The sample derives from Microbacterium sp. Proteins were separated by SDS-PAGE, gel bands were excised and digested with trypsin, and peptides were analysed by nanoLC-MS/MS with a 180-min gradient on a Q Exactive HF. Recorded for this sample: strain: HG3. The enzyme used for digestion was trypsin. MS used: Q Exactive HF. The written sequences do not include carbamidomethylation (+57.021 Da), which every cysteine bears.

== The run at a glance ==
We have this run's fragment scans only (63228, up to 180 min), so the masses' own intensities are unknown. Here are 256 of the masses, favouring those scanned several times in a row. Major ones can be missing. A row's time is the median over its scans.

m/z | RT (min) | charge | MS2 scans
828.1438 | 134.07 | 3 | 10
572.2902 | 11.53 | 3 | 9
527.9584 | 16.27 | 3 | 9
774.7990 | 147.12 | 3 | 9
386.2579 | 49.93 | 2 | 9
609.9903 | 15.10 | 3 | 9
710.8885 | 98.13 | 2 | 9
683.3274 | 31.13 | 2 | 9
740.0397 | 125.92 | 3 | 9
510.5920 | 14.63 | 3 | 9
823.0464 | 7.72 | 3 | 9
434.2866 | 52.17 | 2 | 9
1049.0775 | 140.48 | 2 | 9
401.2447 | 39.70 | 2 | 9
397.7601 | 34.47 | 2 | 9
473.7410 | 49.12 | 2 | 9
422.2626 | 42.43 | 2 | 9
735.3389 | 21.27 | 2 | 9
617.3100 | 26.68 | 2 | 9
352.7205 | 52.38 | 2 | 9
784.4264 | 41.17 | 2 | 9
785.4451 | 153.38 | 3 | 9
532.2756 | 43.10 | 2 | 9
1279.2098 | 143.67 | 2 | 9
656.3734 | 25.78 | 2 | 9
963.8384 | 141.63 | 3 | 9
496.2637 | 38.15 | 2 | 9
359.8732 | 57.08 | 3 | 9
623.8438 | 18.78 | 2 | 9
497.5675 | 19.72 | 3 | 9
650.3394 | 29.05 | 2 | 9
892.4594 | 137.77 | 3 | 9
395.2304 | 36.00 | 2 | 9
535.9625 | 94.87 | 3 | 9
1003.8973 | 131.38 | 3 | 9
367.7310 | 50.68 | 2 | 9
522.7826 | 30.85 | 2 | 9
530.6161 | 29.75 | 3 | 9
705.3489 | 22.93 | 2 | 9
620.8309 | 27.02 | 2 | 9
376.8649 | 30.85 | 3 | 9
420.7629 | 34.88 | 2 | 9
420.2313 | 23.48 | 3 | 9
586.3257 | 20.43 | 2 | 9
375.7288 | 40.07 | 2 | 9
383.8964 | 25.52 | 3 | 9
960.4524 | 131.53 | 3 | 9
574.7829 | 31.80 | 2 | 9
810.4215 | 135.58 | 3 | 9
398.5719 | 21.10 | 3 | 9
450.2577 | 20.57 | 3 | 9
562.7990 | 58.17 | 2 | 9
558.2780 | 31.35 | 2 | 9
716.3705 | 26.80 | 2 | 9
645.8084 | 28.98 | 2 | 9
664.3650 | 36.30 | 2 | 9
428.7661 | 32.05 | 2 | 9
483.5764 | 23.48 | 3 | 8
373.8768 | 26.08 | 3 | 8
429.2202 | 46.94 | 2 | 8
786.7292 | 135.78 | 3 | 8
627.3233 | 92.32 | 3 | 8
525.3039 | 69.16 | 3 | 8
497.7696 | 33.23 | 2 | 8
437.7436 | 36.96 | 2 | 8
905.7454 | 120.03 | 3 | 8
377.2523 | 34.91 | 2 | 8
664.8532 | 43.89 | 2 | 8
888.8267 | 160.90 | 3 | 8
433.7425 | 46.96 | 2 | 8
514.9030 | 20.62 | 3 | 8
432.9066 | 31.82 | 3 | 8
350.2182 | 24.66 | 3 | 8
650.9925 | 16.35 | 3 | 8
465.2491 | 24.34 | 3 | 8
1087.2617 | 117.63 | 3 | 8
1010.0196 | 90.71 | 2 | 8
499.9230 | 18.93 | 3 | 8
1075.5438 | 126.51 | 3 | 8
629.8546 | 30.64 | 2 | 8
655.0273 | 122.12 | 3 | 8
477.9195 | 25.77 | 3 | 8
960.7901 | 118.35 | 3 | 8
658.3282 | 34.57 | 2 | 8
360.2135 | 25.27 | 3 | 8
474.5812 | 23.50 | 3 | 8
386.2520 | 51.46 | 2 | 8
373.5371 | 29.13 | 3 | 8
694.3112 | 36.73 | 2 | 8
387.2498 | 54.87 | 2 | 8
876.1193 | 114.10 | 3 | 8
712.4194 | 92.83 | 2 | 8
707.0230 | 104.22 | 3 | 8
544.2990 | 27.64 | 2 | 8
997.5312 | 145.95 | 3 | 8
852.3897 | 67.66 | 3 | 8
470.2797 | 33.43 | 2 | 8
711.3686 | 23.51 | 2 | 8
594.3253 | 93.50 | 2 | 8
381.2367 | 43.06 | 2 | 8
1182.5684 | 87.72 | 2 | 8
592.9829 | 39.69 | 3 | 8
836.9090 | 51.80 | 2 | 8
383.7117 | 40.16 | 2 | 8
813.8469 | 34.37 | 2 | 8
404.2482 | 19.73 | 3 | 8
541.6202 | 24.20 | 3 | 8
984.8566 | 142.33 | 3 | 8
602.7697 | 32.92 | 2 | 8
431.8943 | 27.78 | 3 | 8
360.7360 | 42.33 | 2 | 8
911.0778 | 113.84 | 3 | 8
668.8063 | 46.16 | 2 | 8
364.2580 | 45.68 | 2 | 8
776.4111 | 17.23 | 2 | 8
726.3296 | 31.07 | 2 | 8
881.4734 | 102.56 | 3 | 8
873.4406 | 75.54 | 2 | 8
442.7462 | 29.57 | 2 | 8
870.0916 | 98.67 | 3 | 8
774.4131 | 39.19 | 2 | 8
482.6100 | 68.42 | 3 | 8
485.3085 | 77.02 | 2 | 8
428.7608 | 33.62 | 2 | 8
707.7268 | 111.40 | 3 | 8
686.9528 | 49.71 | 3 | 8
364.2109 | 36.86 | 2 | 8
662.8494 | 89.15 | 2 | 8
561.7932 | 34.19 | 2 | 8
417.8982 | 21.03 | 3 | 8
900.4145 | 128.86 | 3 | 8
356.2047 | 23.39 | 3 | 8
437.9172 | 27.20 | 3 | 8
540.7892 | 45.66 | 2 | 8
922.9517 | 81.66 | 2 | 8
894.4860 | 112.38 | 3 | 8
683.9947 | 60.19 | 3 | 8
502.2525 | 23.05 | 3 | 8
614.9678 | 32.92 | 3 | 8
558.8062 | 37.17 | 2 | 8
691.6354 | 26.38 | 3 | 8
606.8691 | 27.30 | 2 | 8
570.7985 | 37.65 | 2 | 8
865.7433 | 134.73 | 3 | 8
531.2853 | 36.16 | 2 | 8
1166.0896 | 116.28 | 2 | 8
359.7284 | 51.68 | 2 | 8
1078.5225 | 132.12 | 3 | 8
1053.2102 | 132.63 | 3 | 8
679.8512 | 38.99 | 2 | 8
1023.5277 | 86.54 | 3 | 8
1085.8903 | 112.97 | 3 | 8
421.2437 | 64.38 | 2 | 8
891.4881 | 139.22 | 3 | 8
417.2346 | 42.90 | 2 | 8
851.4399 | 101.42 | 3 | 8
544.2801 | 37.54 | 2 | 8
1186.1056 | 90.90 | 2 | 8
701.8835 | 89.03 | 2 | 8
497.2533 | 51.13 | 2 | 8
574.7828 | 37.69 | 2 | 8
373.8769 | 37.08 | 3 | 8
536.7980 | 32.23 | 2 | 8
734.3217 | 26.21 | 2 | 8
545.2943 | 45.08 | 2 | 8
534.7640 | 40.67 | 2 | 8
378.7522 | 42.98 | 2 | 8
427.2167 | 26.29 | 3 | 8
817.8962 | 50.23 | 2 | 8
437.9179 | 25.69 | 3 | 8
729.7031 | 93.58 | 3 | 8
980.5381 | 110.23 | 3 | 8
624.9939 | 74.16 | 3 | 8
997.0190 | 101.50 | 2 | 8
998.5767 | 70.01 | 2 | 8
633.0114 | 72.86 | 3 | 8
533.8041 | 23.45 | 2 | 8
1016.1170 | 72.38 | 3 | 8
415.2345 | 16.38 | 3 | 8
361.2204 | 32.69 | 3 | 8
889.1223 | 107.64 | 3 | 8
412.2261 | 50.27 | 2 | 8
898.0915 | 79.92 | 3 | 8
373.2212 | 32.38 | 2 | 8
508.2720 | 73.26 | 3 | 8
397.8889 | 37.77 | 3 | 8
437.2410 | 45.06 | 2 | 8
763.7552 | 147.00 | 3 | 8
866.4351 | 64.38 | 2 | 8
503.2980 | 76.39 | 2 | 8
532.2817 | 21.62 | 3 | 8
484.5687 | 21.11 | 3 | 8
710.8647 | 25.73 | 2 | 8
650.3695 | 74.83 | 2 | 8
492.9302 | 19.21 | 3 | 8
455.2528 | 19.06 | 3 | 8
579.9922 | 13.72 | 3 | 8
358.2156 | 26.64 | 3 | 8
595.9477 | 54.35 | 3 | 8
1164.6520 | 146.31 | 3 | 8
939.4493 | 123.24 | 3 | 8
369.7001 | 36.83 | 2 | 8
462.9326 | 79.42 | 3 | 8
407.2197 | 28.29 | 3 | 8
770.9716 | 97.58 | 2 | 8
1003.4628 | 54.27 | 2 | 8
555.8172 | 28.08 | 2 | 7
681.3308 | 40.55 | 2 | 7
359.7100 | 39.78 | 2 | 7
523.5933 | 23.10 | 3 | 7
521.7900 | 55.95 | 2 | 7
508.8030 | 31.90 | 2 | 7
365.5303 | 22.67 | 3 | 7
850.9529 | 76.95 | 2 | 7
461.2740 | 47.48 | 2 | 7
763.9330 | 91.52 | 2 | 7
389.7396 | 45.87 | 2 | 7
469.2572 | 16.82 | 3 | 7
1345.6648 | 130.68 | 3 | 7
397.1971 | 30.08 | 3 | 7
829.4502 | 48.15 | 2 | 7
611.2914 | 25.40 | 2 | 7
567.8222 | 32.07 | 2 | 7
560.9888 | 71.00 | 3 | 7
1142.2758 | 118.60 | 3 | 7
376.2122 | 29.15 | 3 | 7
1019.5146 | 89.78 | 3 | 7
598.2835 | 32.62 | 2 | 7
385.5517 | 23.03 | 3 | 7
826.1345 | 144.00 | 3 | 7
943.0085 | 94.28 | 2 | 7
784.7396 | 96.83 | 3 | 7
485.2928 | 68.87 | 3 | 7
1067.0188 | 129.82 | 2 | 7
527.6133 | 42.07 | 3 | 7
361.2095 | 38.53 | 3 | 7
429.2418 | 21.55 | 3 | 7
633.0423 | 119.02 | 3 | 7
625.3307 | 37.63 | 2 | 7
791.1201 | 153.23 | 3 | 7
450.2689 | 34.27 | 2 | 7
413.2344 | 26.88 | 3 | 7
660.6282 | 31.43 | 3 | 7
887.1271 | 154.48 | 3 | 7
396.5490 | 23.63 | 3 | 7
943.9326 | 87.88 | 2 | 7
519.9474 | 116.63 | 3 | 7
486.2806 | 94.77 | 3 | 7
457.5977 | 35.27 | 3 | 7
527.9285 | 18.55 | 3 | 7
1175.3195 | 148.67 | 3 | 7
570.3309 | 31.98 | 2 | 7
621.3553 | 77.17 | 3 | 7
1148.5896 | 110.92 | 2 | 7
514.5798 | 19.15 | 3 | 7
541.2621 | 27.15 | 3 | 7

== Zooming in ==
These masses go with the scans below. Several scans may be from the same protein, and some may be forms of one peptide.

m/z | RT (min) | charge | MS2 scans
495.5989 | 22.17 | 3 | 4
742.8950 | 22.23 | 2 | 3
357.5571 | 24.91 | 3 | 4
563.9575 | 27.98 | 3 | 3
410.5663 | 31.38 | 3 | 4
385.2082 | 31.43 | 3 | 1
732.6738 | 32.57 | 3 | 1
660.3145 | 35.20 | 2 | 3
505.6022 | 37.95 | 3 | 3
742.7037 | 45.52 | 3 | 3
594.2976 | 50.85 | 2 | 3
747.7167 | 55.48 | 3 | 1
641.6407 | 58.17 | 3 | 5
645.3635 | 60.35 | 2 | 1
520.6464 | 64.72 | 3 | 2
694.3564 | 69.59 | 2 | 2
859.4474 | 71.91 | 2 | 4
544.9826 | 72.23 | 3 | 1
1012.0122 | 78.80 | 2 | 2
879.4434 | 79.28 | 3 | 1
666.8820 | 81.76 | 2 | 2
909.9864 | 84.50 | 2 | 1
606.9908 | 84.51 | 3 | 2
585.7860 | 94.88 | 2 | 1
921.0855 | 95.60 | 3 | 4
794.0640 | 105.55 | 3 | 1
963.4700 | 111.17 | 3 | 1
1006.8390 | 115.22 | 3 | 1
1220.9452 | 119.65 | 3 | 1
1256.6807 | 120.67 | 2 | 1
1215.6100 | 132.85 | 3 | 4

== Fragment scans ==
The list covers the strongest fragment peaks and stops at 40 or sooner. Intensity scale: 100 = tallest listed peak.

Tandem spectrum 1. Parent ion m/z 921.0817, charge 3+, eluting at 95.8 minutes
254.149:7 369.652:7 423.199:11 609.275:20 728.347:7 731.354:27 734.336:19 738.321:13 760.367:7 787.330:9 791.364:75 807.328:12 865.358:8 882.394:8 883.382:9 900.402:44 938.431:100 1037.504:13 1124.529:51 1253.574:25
Best match: DGKGENGELPPNNWESVFGGGMWQR - very likely
Matched peaks:
734.336,y6
791.364,y7 +G
938.431,y8 +F
1037.504,y9 +V
1124.529,y10 +S
1253.574,y11 +E
787.330,b8
900.402,b9 +L
882.394,b9-H2O
883.382,b9-NH3
423.199,int(PPNN)
609.275,int(PPNNW)
738.321,int(PPNNWE)

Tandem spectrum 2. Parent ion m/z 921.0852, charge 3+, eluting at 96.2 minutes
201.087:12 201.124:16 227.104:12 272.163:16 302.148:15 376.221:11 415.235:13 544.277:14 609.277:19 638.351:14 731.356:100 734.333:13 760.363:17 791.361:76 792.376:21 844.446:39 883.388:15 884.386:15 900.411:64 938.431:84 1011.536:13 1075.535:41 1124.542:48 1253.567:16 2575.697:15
Same precursor as scan 1 and at about the same time. Recurring here: that scan's b9, y6, y7, y8, y10 and y11.
Best match: DGKGENGELPPNNWESVFGGGMWQR - very likely
Matched peaks:
734.333,y6
791.361,y7 +G
938.431,y8 +F
1124.542,y10 +SV
1253.567,y11 +E
900.411,b9
883.388,b9-NH3
609.277,int(PPNNW)
884.386,b9-NH3 iso1

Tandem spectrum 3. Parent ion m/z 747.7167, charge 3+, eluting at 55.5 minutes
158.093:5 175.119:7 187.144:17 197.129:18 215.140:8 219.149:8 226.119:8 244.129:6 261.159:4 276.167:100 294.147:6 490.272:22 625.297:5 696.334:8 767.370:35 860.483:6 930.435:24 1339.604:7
Best match: LTADKLFITGNHYAAAYDTR - very likely
Matched peaks:
175.119,y1 +R
276.167,y2 +T
625.297,y5 +AYD
696.334,y6 +A
767.370,y7 +A
930.435,y8 +Y
1339.604,y12
215.140,b2 +LT
158.093,y1-NH3
197.129,b2-H2O
187.144,a2
244.129,int(DK)
261.159,int(LF)

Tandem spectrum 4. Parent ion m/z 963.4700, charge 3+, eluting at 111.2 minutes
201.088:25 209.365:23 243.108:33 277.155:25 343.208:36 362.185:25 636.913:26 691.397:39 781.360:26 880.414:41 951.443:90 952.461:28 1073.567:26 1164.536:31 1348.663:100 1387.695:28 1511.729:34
Best match: HVMPLIQDDDLAYLAELADEM(+15.99)SAAIK - toss-up
Matched peaks:
880.414,y8
951.443,y9 +A
691.397,b6
1164.536,b10
1348.663,b12 +LA
1511.729,b13 +Y
201.088,int(AE)
277.155,int(YL)

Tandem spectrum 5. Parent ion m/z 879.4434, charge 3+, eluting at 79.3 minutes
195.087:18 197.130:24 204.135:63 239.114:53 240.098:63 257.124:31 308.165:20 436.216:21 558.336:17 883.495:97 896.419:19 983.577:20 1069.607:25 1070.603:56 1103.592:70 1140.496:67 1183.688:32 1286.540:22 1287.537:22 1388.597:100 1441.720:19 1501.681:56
Best match: unassigned

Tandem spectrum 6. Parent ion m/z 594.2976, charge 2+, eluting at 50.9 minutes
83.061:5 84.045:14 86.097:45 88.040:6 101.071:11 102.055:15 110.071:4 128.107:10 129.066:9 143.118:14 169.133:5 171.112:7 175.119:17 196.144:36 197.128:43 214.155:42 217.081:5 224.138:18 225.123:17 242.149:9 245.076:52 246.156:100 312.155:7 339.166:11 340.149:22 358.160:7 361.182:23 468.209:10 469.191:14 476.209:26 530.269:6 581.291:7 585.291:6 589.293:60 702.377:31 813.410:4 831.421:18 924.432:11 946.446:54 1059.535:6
Best match: QLDEIIDDAR - near certain
Source protein: DNA starvation/stationary phase protection protein (NMQ05_11965, A0ACD4B2L5, Microbacterium maritypicum)
Matched peaks:
175.119,y1 +R
246.156,y2 +A
361.182,y3 +D
476.209,y4 +D
589.293,y5 +I
702.377,y6 +I
831.421,y7 +E
946.446,y8 +D
1059.535,y9 +L
530.269,y9 2+
242.149,b2 +QL
813.410,y7-H2O
224.138,b2-H2O
225.123,b2-NH3
339.166,b3-H2O
340.149,b3-NH3
468.209,b4-H2O
469.191,b4-NH3
581.291,b5-H2O
924.432,b8-H2O
101.071,a1
214.155,a2
585.291,precursor-H2O 2+
217.081,int(DE-CO)
245.076,int(DE)
358.160,int(LDE)
84.045,Imm-E-H2O
86.097,Imm-L/I
88.040,Imm-D
102.055,Imm-E

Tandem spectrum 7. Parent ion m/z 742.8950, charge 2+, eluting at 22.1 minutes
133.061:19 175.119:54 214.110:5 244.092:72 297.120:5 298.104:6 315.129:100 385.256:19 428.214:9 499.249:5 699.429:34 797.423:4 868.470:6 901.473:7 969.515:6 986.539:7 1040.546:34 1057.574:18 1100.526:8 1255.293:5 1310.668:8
Best match: DQAIATADSARPLR - near certain
Matched peaks:
175.119,y1 +R
385.256,y3 +PL
699.429,y6 +SAR
986.539,y9 +TAD
1057.574,y10 +A
244.092,b2 +DQ
315.129,b3 +A
428.214,b4 +I
499.249,b5 +A
1100.526,b11
1310.668,b13 +PL
797.423,y7-NH3
868.470,y8-NH3
969.515,y9-NH3
1040.546,y10-NH3
297.120,b3-H2O
298.104,b3-NH3

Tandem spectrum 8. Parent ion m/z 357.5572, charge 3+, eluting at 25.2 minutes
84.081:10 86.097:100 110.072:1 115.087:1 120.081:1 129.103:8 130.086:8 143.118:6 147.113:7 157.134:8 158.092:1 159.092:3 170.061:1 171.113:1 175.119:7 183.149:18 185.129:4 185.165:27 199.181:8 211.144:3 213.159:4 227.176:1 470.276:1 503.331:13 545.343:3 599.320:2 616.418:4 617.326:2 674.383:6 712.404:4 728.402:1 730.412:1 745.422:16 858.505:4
Best match: VILAERLEK - near certain
Source protein: 30S ribosome-binding factor RbfA (rbfA, A0ACD4B1Y6, Microbacterium maritypicum)
Matched peaks:
147.113,y1 +K
545.343,y4 +RLE
674.383,y5 +E
745.422,y6 +A
858.505,y7 +L
213.159,b2 +VI
129.103,y1-H2O
130.086,y1-NH3
728.402,y6-NH3
185.165,a2
157.134,int(LA-CO)
185.129,int(LA)
199.181,int(IL-CO)
227.176,int(IL)
470.276,int(LAER)
84.081,Imm-K-NH3
86.097,Imm-L/I

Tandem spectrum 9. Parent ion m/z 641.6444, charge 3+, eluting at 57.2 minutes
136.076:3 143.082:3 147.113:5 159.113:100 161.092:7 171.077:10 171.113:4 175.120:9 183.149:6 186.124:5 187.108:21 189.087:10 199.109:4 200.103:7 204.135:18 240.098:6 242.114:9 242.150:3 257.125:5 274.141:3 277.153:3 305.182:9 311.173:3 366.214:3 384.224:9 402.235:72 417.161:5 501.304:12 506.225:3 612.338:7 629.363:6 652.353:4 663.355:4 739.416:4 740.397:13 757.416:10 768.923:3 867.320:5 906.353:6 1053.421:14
Best match: SVDDMKDDFIQQVPTGK - near certain
Source protein: Sugar ABC transporter substrate-binding protein (MLI01_03490, A0A4Y4B5H9, Microbacterium maritypicum)
Matched peaks:
147.113,y1 +K
204.135,y2 +G
305.182,y3 +T
402.235,y4 +P
501.304,y5 +V
629.363,y6 +Q
757.416,y7 +Q
187.108,b2 +SV
417.161,b4 +DD
906.353,b8
1053.421,b9 +F
186.124,y2-H2O
384.224,y4-H2O
242.150,y5-H2O 2+
612.338,y6-NH3
739.416,y7-H2O
740.397,y7-NH3
159.113,a2
274.141,a3
171.113,int(PT-CO)
199.109,int(PT)
257.125,int(QQ)
506.225,int(KDDF)

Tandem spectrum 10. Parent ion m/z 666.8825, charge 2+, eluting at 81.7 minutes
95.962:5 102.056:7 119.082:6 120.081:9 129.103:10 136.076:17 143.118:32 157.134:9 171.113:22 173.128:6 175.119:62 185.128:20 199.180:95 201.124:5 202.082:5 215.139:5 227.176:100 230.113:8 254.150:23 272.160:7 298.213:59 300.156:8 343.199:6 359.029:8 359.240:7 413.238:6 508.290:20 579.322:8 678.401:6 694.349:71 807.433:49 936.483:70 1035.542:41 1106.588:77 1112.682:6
Best match: LLAVELGEYGIR - near certain
Matched peaks:
175.119,y1 +R
508.290,y4 +YGI
694.349,y6 +GE
807.433,y7 +L
936.483,y8 +E
1035.542,y9 +V
1106.588,y10 +A
227.176,b2 +LL
298.213,b3 +A
199.180,a2
143.118,int(AV-CO)
157.134,int(LA-CO)
171.113,int(AV)
185.128,int(LA)
300.156,int(AVE)
413.238,int(LAVE)
102.056,Imm-E
136.076,Imm-Y

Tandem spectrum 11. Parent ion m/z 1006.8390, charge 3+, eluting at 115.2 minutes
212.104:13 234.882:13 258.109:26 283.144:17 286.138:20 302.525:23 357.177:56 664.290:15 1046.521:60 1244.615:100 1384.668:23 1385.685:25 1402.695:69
Best match: VGEAVSSLMSIEAQTIGTPTPSVVDDWTK - toss-up
Matched peaks:
664.290,y5
1046.521,y9
1244.615,y11 +PT
286.138,b3 +VGE
357.177,b4 +A
1402.695,b14
1384.668,b14-H2O
1385.685,b14-NH3
258.109,int(GEA)

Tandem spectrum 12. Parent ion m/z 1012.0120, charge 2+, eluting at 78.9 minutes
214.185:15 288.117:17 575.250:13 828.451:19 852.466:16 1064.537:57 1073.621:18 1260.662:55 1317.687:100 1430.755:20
Best match: SEAYAALGPVPDSVASAYVR - very likely
Matched peaks:
852.466,y8
1064.537,y10 +PD
1260.662,y12 +PV
1317.687,y13 +G
1430.755,y14 +L
288.117,b3 +SEA
575.250,b6-H2O

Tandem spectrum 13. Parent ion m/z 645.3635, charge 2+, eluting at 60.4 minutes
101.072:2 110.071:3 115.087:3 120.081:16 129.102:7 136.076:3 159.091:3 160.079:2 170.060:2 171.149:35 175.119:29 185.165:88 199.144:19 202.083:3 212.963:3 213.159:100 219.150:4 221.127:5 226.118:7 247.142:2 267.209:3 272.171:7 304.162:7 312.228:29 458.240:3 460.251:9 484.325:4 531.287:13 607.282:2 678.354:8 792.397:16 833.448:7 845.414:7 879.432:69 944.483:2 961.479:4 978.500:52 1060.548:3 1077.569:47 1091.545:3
Best match: LVVVSNFAGVER - near certain
Matched peaks:
175.119,y1 +R
304.162,y2 +E
460.251,y4 +GV
531.287,y5 +A
678.354,y6 +F
792.397,y7 +N
879.432,y8 +S
978.500,y9 +V
1077.569,y10 +V
213.159,b2 +LV
312.228,b3 +V
961.479,y9-NH3
1060.548,y10-NH3
185.165,a2
171.149,int(VV-CO)
199.144,int(VV)
202.083,int(SN)
120.081,Imm-F

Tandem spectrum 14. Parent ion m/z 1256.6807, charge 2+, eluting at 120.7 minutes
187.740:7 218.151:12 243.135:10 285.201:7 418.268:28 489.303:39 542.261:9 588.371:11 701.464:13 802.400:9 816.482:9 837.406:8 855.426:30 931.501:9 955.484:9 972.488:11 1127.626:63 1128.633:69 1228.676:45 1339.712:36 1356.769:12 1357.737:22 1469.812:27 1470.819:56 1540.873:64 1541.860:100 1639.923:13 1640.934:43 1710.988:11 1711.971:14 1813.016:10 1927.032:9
Best match: GLLESSGGTAVALQTPVDDLVASLAK - near certain
Matched peaks:
218.151,y2 +AK
418.268,y4 +SL
489.303,y5 +A
588.371,y6 +V
701.464,y7 +L
816.482,y8 +D
931.501,y9 +D
1127.626,y11 +PV
1228.676,y12 +T
1469.812,y14 +LQ
1540.873,y15 +A
1639.923,y16 +V
1710.988,y17 +A
802.400,b9
972.488,b11 +AV
1339.712,y13-NH3
855.426,b10-H2O
243.135,int(LE)
1128.633,y11 iso1

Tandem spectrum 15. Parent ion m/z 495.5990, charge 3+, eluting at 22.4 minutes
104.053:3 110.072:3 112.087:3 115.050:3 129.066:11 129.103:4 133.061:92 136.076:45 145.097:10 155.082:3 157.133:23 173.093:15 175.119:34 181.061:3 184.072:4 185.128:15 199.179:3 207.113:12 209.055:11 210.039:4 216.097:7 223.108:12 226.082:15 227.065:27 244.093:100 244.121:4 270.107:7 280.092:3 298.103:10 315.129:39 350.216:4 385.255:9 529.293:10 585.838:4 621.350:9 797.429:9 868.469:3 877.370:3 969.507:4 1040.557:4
The same neutral mass as scan 7, in a different charge state and at about the same time. Recurring here: that scan's b2, b3, y1 and y3.
Best match: DQAIATADSARPLR - very likely
Matched peaks:
175.119,y1 +R
385.255,y3 +PL
350.216,y6 2+ +SAR
529.293,y10 2+
585.838,y11 2+ +I
621.350,y12 2+ +A
244.093,b2 +DQ
315.129,b3 +A
797.429,y7-NH3
868.469,y8-NH3
969.507,y9-NH3
1040.557,y10-NH3
226.082,b2-H2O
227.065,b2-NH3
298.103,b3-NH3
216.097,a2
145.097,int(AT-CO)
155.082,int(AT-H2O)
157.133,int(AI-CO)
173.093,int(AT)
185.128,int(AI)
112.087,Imm-R-NH3

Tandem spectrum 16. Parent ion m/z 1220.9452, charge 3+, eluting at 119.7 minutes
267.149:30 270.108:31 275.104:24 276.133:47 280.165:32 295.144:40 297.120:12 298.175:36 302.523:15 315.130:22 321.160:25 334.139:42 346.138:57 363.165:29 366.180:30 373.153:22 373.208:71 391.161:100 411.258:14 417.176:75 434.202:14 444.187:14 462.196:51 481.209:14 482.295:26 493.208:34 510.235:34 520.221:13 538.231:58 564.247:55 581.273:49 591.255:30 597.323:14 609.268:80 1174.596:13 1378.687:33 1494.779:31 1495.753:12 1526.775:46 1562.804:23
Best match: DGAFFAPTVLADVTPEM(+15.99)NVYREELFGPAAVVYR - toss-up
Matched peaks:
1526.775,y27 2+
391.161,b4
538.231,b5 +F
609.268,b6 +A
321.160,y2-NH3
1494.779,y27-CH4SO 2+
373.153,b4-H2O
520.221,b5-H2O
591.255,b6-H2O
363.165,a4
510.235,a5
581.273,a6
276.133,int(GAF)
280.165,int(PTV-H2O)
298.175,int(PTV)
366.180,int(AFF)
411.258,int(PTVL)
482.295,int(PTVLA)
597.323,int(PTVLAD)

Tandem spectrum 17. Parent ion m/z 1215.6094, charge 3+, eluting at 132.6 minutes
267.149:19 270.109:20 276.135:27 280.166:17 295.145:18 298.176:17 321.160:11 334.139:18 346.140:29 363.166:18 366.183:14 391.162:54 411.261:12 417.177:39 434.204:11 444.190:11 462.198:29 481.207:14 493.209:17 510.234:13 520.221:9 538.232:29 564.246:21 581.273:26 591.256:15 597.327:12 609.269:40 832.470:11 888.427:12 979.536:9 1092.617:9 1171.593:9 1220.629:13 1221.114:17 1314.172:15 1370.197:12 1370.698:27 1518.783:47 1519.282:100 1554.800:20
Best match: DGAFFAPTVLADVTPEMNVYREELFGPAAVVYR - very likely
Matched peaks:
832.470,y8
979.536,y9 +F
1092.617,y10 +L
1220.629,y21 2+
1370.197,y24 2+ +LAD
1518.783,y27 2+ +PTV
391.162,b4
538.232,b5 +F
609.269,b6 +A
321.160,y2-NH3
520.221,b5-H2O
591.256,b6-H2O
888.427,b9-H2O
363.166,a4
510.234,a5
581.273,a6
276.135,int(GAF)
280.166,int(PTV-H2O)
298.176,int(PTV)
366.183,int(AFF)
411.261,int(PTVL)
597.327,int(PTVLAD)
1370.698,y24 2+ iso1
1519.282,y27 2+ iso1

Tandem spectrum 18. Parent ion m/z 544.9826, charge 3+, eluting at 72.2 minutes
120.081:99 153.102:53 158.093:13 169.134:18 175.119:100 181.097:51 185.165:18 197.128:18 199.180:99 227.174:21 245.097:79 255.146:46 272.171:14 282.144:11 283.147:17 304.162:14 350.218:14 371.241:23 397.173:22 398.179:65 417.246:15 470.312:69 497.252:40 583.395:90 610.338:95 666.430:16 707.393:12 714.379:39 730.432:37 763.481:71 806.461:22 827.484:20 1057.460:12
Best match: M(+15.99)LHVLPVPM(+15.99)IVVPR - near certain
Matched peaks:
175.119,y1 +R
272.171,y2 +P
371.241,y3 +V
470.312,y4 +V
583.395,y5 +I
730.432,y6 +M(+15.99)
827.484,y7 +P
497.252,b4
610.338,b5 +L
707.393,b6 +P
806.461,b7 +V
158.093,y1-NH3
255.146,y2-NH3
666.430,y6-CH4SO
763.481,y7-CH4SO
197.128,b2-CH4SO
245.097,int(PM(+15.99))
350.218,int(LHV)

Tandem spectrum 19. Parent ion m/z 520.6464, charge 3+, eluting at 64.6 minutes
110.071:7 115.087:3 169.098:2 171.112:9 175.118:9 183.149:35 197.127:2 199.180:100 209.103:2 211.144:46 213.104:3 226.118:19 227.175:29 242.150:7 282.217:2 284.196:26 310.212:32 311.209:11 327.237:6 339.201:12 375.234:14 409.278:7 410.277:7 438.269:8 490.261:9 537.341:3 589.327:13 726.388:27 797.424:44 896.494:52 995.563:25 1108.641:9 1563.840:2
Best match: LLGAPLVVAHVDVTR - near certain
Matched peaks:
175.118,y1 +R
375.234,y3 +VT
490.261,y4 +D
589.327,y5 +V
726.388,y6 +H
797.424,y7 +A
896.494,y8 +V
995.563,y9 +V
1108.641,y10 +L
227.175,b2 +LL
284.196,b3 +G
199.180,a2
169.098,int(AP)
171.112,int(LG)
183.149,int(PL-CO)
209.103,int(AH)
211.144,int(PL)
226.118,int(GAP)
242.150,int(LGA)
310.212,int(PLV)
339.201,int(LGAP)
409.278,int(PLVV)
110.071,Imm-H

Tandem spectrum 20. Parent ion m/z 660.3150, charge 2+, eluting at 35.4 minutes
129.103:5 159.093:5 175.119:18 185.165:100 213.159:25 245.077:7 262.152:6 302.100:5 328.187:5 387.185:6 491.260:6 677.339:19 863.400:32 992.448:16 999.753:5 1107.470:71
Best match: LVDEGEWQTSR - near certain
Matched peaks:
175.119,y1 +R
262.152,y2 +S
491.260,y4 +QT
677.339,y5 +W
863.400,y7 +GE
992.448,y8 +E
1107.470,y9 +D
213.159,b2 +LV
328.187,b3 +D
185.165,a2
245.077,int(DE)
302.100,int(DEG)
159.093,Imm-W

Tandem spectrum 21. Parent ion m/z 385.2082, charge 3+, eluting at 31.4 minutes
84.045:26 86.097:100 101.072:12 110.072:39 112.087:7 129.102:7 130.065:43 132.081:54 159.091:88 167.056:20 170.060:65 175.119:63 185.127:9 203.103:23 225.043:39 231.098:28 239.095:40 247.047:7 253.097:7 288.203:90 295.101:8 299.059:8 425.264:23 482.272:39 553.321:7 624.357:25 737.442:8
Best match: WTELAQHLR - near certain
Matched peaks:
175.119,y1 +R
288.203,y2 +L
425.264,y3 +H
553.321,y4 +Q
624.357,y5 +A
737.442,y6 +L
185.127,int(LA)
203.103,int(TE-CO)
231.098,int(TE)
84.045,Imm-E-H2O
86.097,Imm-L/I
101.072,Imm-Q
110.072,Imm-H
112.087,Imm-R-NH3
159.091,Imm-W

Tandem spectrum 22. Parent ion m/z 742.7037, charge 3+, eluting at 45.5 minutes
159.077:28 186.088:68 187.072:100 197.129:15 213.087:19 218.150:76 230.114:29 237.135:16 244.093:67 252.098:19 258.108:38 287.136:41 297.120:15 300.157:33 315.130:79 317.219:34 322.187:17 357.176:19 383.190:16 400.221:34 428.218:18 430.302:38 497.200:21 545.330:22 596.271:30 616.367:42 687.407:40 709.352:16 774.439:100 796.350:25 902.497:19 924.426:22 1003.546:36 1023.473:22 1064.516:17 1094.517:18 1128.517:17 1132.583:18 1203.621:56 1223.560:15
Best match: AGGELTEEHVAETQSAADLVAK - near certain
Matched peaks:
218.150,y2 +AK
317.219,y3 +V
430.302,y4 +L
545.330,y5 +D
616.367,y6 +A
687.407,y7 +A
774.439,y8 +S
902.497,y9 +Q
1003.546,y10 +T
1132.583,y11 +E
1203.621,y12 +A
186.088,b3 +AGG
315.130,b4 +E
428.218,b5 +L
1023.473,b10
1094.517,b11 +A
1223.560,b12 +E
297.120,b4-H2O
287.136,a4
400.221,a5
159.077,int(SA)
187.072,int(GE)
230.114,int(TQ)
237.135,int(HV)
244.093,int(GGE)
258.108,int(AAD)
300.157,int(GEL)
357.176,int(GGEL)
497.200,int(TEEH)

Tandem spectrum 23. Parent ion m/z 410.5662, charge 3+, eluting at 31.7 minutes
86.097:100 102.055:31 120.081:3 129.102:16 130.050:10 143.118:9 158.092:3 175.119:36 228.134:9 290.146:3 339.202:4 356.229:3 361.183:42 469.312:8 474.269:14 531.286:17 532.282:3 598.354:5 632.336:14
Best match: KLNLETGLADR - near certain
Source protein: Electron transfer flavoprotein subunit beta (fixA, A0A4Y4BAF0, Microbacterium maritypicum)
Matched peaks:
175.119,y1 +R
290.146,y2 +D
361.183,y3 +A
474.269,y4 +L
531.286,y5 +G
632.336,y6 +T
356.229,b3 +KLN
469.312,b4 +L
598.354,b5 +E
158.092,y1-NH3
339.202,b3-NH3
228.134,int(LN)
86.097,Imm-L/I
102.055,Imm-E

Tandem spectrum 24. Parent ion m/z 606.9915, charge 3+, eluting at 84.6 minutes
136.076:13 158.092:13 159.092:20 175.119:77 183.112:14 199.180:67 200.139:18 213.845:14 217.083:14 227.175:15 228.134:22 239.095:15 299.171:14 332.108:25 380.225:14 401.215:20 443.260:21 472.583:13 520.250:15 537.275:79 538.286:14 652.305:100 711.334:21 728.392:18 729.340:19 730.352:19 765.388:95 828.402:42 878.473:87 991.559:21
Best match: QVAVSEDVILIDQYAR - near certain
Matched peaks:
175.119,y1 +R
537.275,y4 +QYA
652.305,y5 +D
765.388,y6 +I
878.473,y7 +L
991.559,y8 +I
228.134,b2 +QV
299.171,b3 +A
729.340,b7
828.402,b8 +V
158.092,y1-NH3
520.250,y4-NH3
380.225,b4-H2O
711.334,b7-H2O
200.139,a2
199.180,int(IL-CO)
217.083,int(SE)
227.175,int(IL)
332.108,int(SED)
136.076,Imm-Y

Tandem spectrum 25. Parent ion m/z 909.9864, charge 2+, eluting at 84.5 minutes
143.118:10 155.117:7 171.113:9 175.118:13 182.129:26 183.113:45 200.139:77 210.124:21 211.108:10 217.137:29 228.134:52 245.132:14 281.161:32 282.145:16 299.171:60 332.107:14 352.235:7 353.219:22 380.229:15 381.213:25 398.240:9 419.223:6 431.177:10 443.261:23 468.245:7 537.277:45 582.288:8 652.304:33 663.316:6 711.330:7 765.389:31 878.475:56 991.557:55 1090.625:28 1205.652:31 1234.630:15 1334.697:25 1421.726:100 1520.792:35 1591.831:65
The same neutral mass as scan 24, at another charge and at about the same time. Recurring here: that scan's b2, b3, y1, y4, y5, y6, y7 and y8.
Best match: QVAVSEDVILIDQYAR - near certain
Matched peaks:
175.118,y1 +R
537.277,y4 +QYA
652.304,y5 +D
765.389,y6 +I
878.475,y7 +L
991.557,y8 +I
1090.625,y9 +V
1205.652,y10 +D
1334.697,y11 +E
1421.726,y12 +S
1520.792,y13 +V
1591.831,y14 +A
228.134,b2 +QV
299.171,b3 +A
398.240,b4 +V
210.124,b2-H2O
211.108,b2-NH3
281.161,b3-H2O
282.145,b3-NH3
380.229,b4-H2O
381.213,b4-NH3
468.245,b5-NH3
711.330,b7-H2O
200.139,a2
143.118,int(VA-CO)
171.113,int(VA)
332.107,int(SED)
431.177,int(VSED)

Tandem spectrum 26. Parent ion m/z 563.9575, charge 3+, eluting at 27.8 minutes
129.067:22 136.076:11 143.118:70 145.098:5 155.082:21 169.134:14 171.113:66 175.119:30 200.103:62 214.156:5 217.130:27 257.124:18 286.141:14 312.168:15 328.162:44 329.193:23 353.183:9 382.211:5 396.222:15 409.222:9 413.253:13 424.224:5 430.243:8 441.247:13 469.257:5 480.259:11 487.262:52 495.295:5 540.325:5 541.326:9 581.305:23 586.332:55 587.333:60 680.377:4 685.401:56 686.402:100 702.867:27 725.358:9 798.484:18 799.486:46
Best match: VADPVQRDEVTAAYR - near certain
Matched peaks:
175.119,y1 +R
409.222,y3 +AY
480.259,y4 +A
581.305,y5 +T
680.377,y6 +V
702.867,y12 2+
171.113,b2 +VA
286.141,b3 +D
143.118,a2
725.358,int(PVQRDE)
136.076,Imm-Y
Likely also present: AGAQIVVGTPGR, 2+, precursor 563.32. Ions: b2 129.067, b3 200.103, b4 328.162, y3 329.193, y4 430.243, b5 441.247, y5 487.262, y6 586.332, y7 685.401, y8 798.484

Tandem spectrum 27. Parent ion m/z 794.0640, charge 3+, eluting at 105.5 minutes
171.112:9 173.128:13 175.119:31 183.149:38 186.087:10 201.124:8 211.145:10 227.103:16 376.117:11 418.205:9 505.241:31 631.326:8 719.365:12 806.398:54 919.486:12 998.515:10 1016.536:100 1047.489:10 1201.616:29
Best match: MEDVGLGYLSLGQPLSTLSGGER with an M+1 precursor - very likely
Matched peaks:
175.119,y1 +R
418.205,y4 +GGE
505.241,y5 +S
719.365,y7 +TL
806.398,y8 +S
919.486,y9 +L
1016.536,y10 +P
1201.616,y12 +GQ
376.117,b3 +MED
998.515,y10-H2O
1047.489,b10-H2O
171.112,int(GL)
173.128,int(LS-CO)
183.149,int(PL-CO)
186.087,int(GQ)
201.124,int(LS)
211.145,int(PL)

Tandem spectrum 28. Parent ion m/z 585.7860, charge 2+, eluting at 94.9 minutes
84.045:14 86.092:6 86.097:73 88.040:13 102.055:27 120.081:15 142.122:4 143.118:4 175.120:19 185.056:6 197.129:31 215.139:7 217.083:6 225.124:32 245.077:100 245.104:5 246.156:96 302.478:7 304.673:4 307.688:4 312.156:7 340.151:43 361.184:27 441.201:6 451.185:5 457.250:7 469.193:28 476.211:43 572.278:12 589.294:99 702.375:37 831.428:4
Against scan 6, the neutral mass is about 17.02 Da lighter. Shared peaks include scan 6's y1, y2, y3, y4, y5, y6 and y7. Moved by the same mass: scan 6's b2 to 225.124.
Best match: (-17.03)-QLDEIIDDAR - near certain
Source protein: DNA starvation/stationary phase protection protein (NMQ05_11965, A0ACD4B2L5, Microbacterium maritypicum)
Matched peaks:
175.120,y1 +R
246.156,y2 +A
361.184,y3 +D
476.211,y4 +D
589.294,y5 +I
702.375,y6 +I
831.428,y7 +E
225.124,b2 +(-17.03)-QL
340.151,b3 +D
469.193,b4 +E
451.185,b4-H2O
84.045,a1
197.129,a2
312.156,a3
441.201,a4
217.083,int(DE-CO)
245.077,int(DE)
86.097,Imm-L/I
88.040,Imm-D
102.055,Imm-E

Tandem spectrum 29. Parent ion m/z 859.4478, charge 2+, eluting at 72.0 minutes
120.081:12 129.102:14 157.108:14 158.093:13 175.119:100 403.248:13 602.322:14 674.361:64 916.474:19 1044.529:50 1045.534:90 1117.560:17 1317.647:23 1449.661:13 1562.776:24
Best match: RLAAFDLEAEAENLR - very likely
Matched peaks:
175.119,y1 +R
602.322,y5
1044.529,y9
674.361,b6
916.474,b8 +LE
157.108,y1-H2O
158.093,y1-NH3
120.081,Imm-F

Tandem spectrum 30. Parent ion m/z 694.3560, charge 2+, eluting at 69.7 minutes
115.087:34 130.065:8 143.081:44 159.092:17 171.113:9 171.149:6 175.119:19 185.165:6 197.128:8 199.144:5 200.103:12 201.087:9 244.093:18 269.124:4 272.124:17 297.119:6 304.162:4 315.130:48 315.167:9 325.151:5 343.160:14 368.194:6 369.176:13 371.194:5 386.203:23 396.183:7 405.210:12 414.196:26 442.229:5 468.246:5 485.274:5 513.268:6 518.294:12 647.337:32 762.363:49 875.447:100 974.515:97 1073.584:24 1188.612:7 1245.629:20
Best match: AAGDVVLDEITER - near certain
Source protein: Electron transfer flavoprotein subunit beta (fixA, A0A4Y4BAF0, Microbacterium maritypicum)
Matched peaks:
175.119,y1 +R
304.162,y2 +E
405.210,y3 +T
518.294,y4 +I
647.337,y5 +E
762.363,y6 +D
875.447,y7 +L
974.515,y8 +V
1073.584,y9 +V
1188.612,y10 +D
1245.629,y11 +G
143.081,b2 +AA
200.103,b3 +G
315.130,b4 +D
414.196,b5 +V
513.268,b6 +V
297.119,b4-H2O
115.087,a2
386.203,a5
485.274,a6
171.149,int(VV-CO)
199.144,int(VV)
244.093,int(AGD)
272.124,int(GDV)
343.160,int(AGDV)
371.194,int(GDVV)

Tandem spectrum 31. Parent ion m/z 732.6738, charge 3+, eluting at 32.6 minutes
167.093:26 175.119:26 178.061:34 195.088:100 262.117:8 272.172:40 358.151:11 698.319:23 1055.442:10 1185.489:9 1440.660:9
Best match: GHYANTIAALEANGDHEGAER - very likely
Matched peaks:
175.119,y1 +R
698.319,y6
1055.442,y10
195.088,b2 +GH
358.151,b3 +Y
167.093,a2

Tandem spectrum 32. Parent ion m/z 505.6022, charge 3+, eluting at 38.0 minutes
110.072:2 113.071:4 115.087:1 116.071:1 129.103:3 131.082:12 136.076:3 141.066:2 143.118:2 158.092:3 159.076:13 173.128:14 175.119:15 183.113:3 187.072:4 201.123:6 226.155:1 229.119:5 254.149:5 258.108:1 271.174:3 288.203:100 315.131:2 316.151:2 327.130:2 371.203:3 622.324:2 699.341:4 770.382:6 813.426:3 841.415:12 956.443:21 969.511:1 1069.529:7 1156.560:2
Best match: ASIDAAGVGDRVDIR - very likely
Source protein: O-methyltransferase (F6W70_05080, A0A4Y4B5N3, Microbacterium maritypicum)
Matched peaks:
175.119,y1 +R
288.203,y2 +I
622.324,y12 2+
159.076,b2 +AS
158.092,y1-NH3
271.174,y2-NH3
813.426,y7-NH3
969.511,y9-NH3
141.066,b2-H2O
254.149,b3-H2O
131.082,a2
173.128,int(SI-CO)
183.113,int(SI-H2O)
187.072,int(DA)
201.123,int(SI)
229.119,int(ID)
258.108,int(DAA)
315.131,int(DAAG)
316.151,int(SID)
371.203,int(DRV)

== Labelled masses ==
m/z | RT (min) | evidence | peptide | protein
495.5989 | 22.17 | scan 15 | DQAIATADSARPLR | -
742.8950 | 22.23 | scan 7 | DQAIATADSARPLR | -
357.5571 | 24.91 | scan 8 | VILAERLEK | rbfA
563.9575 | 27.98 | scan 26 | VADPVQRDEVTAAYR | -
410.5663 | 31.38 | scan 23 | KLNLETGLADR | fixA
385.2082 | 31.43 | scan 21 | WTELAQHLR | -
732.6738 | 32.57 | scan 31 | GHYANTIAALEANGDHEGAER | -
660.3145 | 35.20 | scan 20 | LVDEGEWQTSR | -
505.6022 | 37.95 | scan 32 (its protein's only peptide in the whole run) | ASIDAAGVGDRVDIR | O-methyltransferase (A0A4Y4B5N3) (rests on one peptide)
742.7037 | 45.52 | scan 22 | AGGELTEEHVAETQSAADLVAK | -
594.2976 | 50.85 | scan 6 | QLDEIIDDAR | DNA starvation/stationary phase protection protein (A0ACD4B2L5)
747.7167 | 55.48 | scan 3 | LTADKLFITGNHYAAAYDTR | -
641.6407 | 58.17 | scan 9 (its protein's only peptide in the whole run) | SVDDMKDDFIQQVPTGK | Sugar ABC transporter substrate-binding protein (A0A4Y4B5H9) (rests on one peptide)
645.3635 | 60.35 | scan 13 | LVVVSNFAGVER | -
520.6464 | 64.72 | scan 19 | LLGAPLVVAHVDVTR | -
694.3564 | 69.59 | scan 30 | AAGDVVLDEITER | fixA
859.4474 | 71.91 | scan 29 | RLAAFDLEAEAENLR | -
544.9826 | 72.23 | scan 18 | M(+15.99)LHVLPVPM(+15.99)IVVPR | -
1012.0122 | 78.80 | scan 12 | SEAYAALGPVPDSVASAYVR | -
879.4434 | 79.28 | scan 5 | unassigned | -
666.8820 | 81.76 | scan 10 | LLAVELGEYGIR | -
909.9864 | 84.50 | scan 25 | QVAVSEDVILIDQYAR | -
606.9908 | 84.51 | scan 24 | QVAVSEDVILIDQYAR | -
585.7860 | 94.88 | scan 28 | (-17.03)-QLDEIIDDAR | DNA starvation/stationary phase protection protein (A0ACD4B2L5)
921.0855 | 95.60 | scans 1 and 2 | DGKGENGELPPNNWESVFGGGMWQR | -
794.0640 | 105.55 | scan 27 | MEDVGLGYLSLGQPLSTLSGGER with an M+1 precursor | -
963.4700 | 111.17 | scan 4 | HVMPLIQDDDLAYLAELADEM(+15.99)SAAIK (uncertain) | -
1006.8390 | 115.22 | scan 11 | VGEAVSSLMSIEAQTIGTPTPSVVDDWTK (uncertain) | -
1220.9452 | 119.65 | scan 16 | DGAFFAPTVLADVTPEM(+15.99)NVYREELFGPAAVVYR (uncertain) | -
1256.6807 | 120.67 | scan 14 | GLLESSGGTAVALQTPVDDLVASLAK | -
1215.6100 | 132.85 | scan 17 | DGAFFAPTVLADVTPEMNVYREELFGPAAVVYR | -

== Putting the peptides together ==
- Scans 23 and 30: 2 peptides of Electron transfer flavoprotein subunit beta (fixA, A0A4Y4BAF0, Microbacterium maritypicum). These scans cover residues 18-41 of its 258 residues.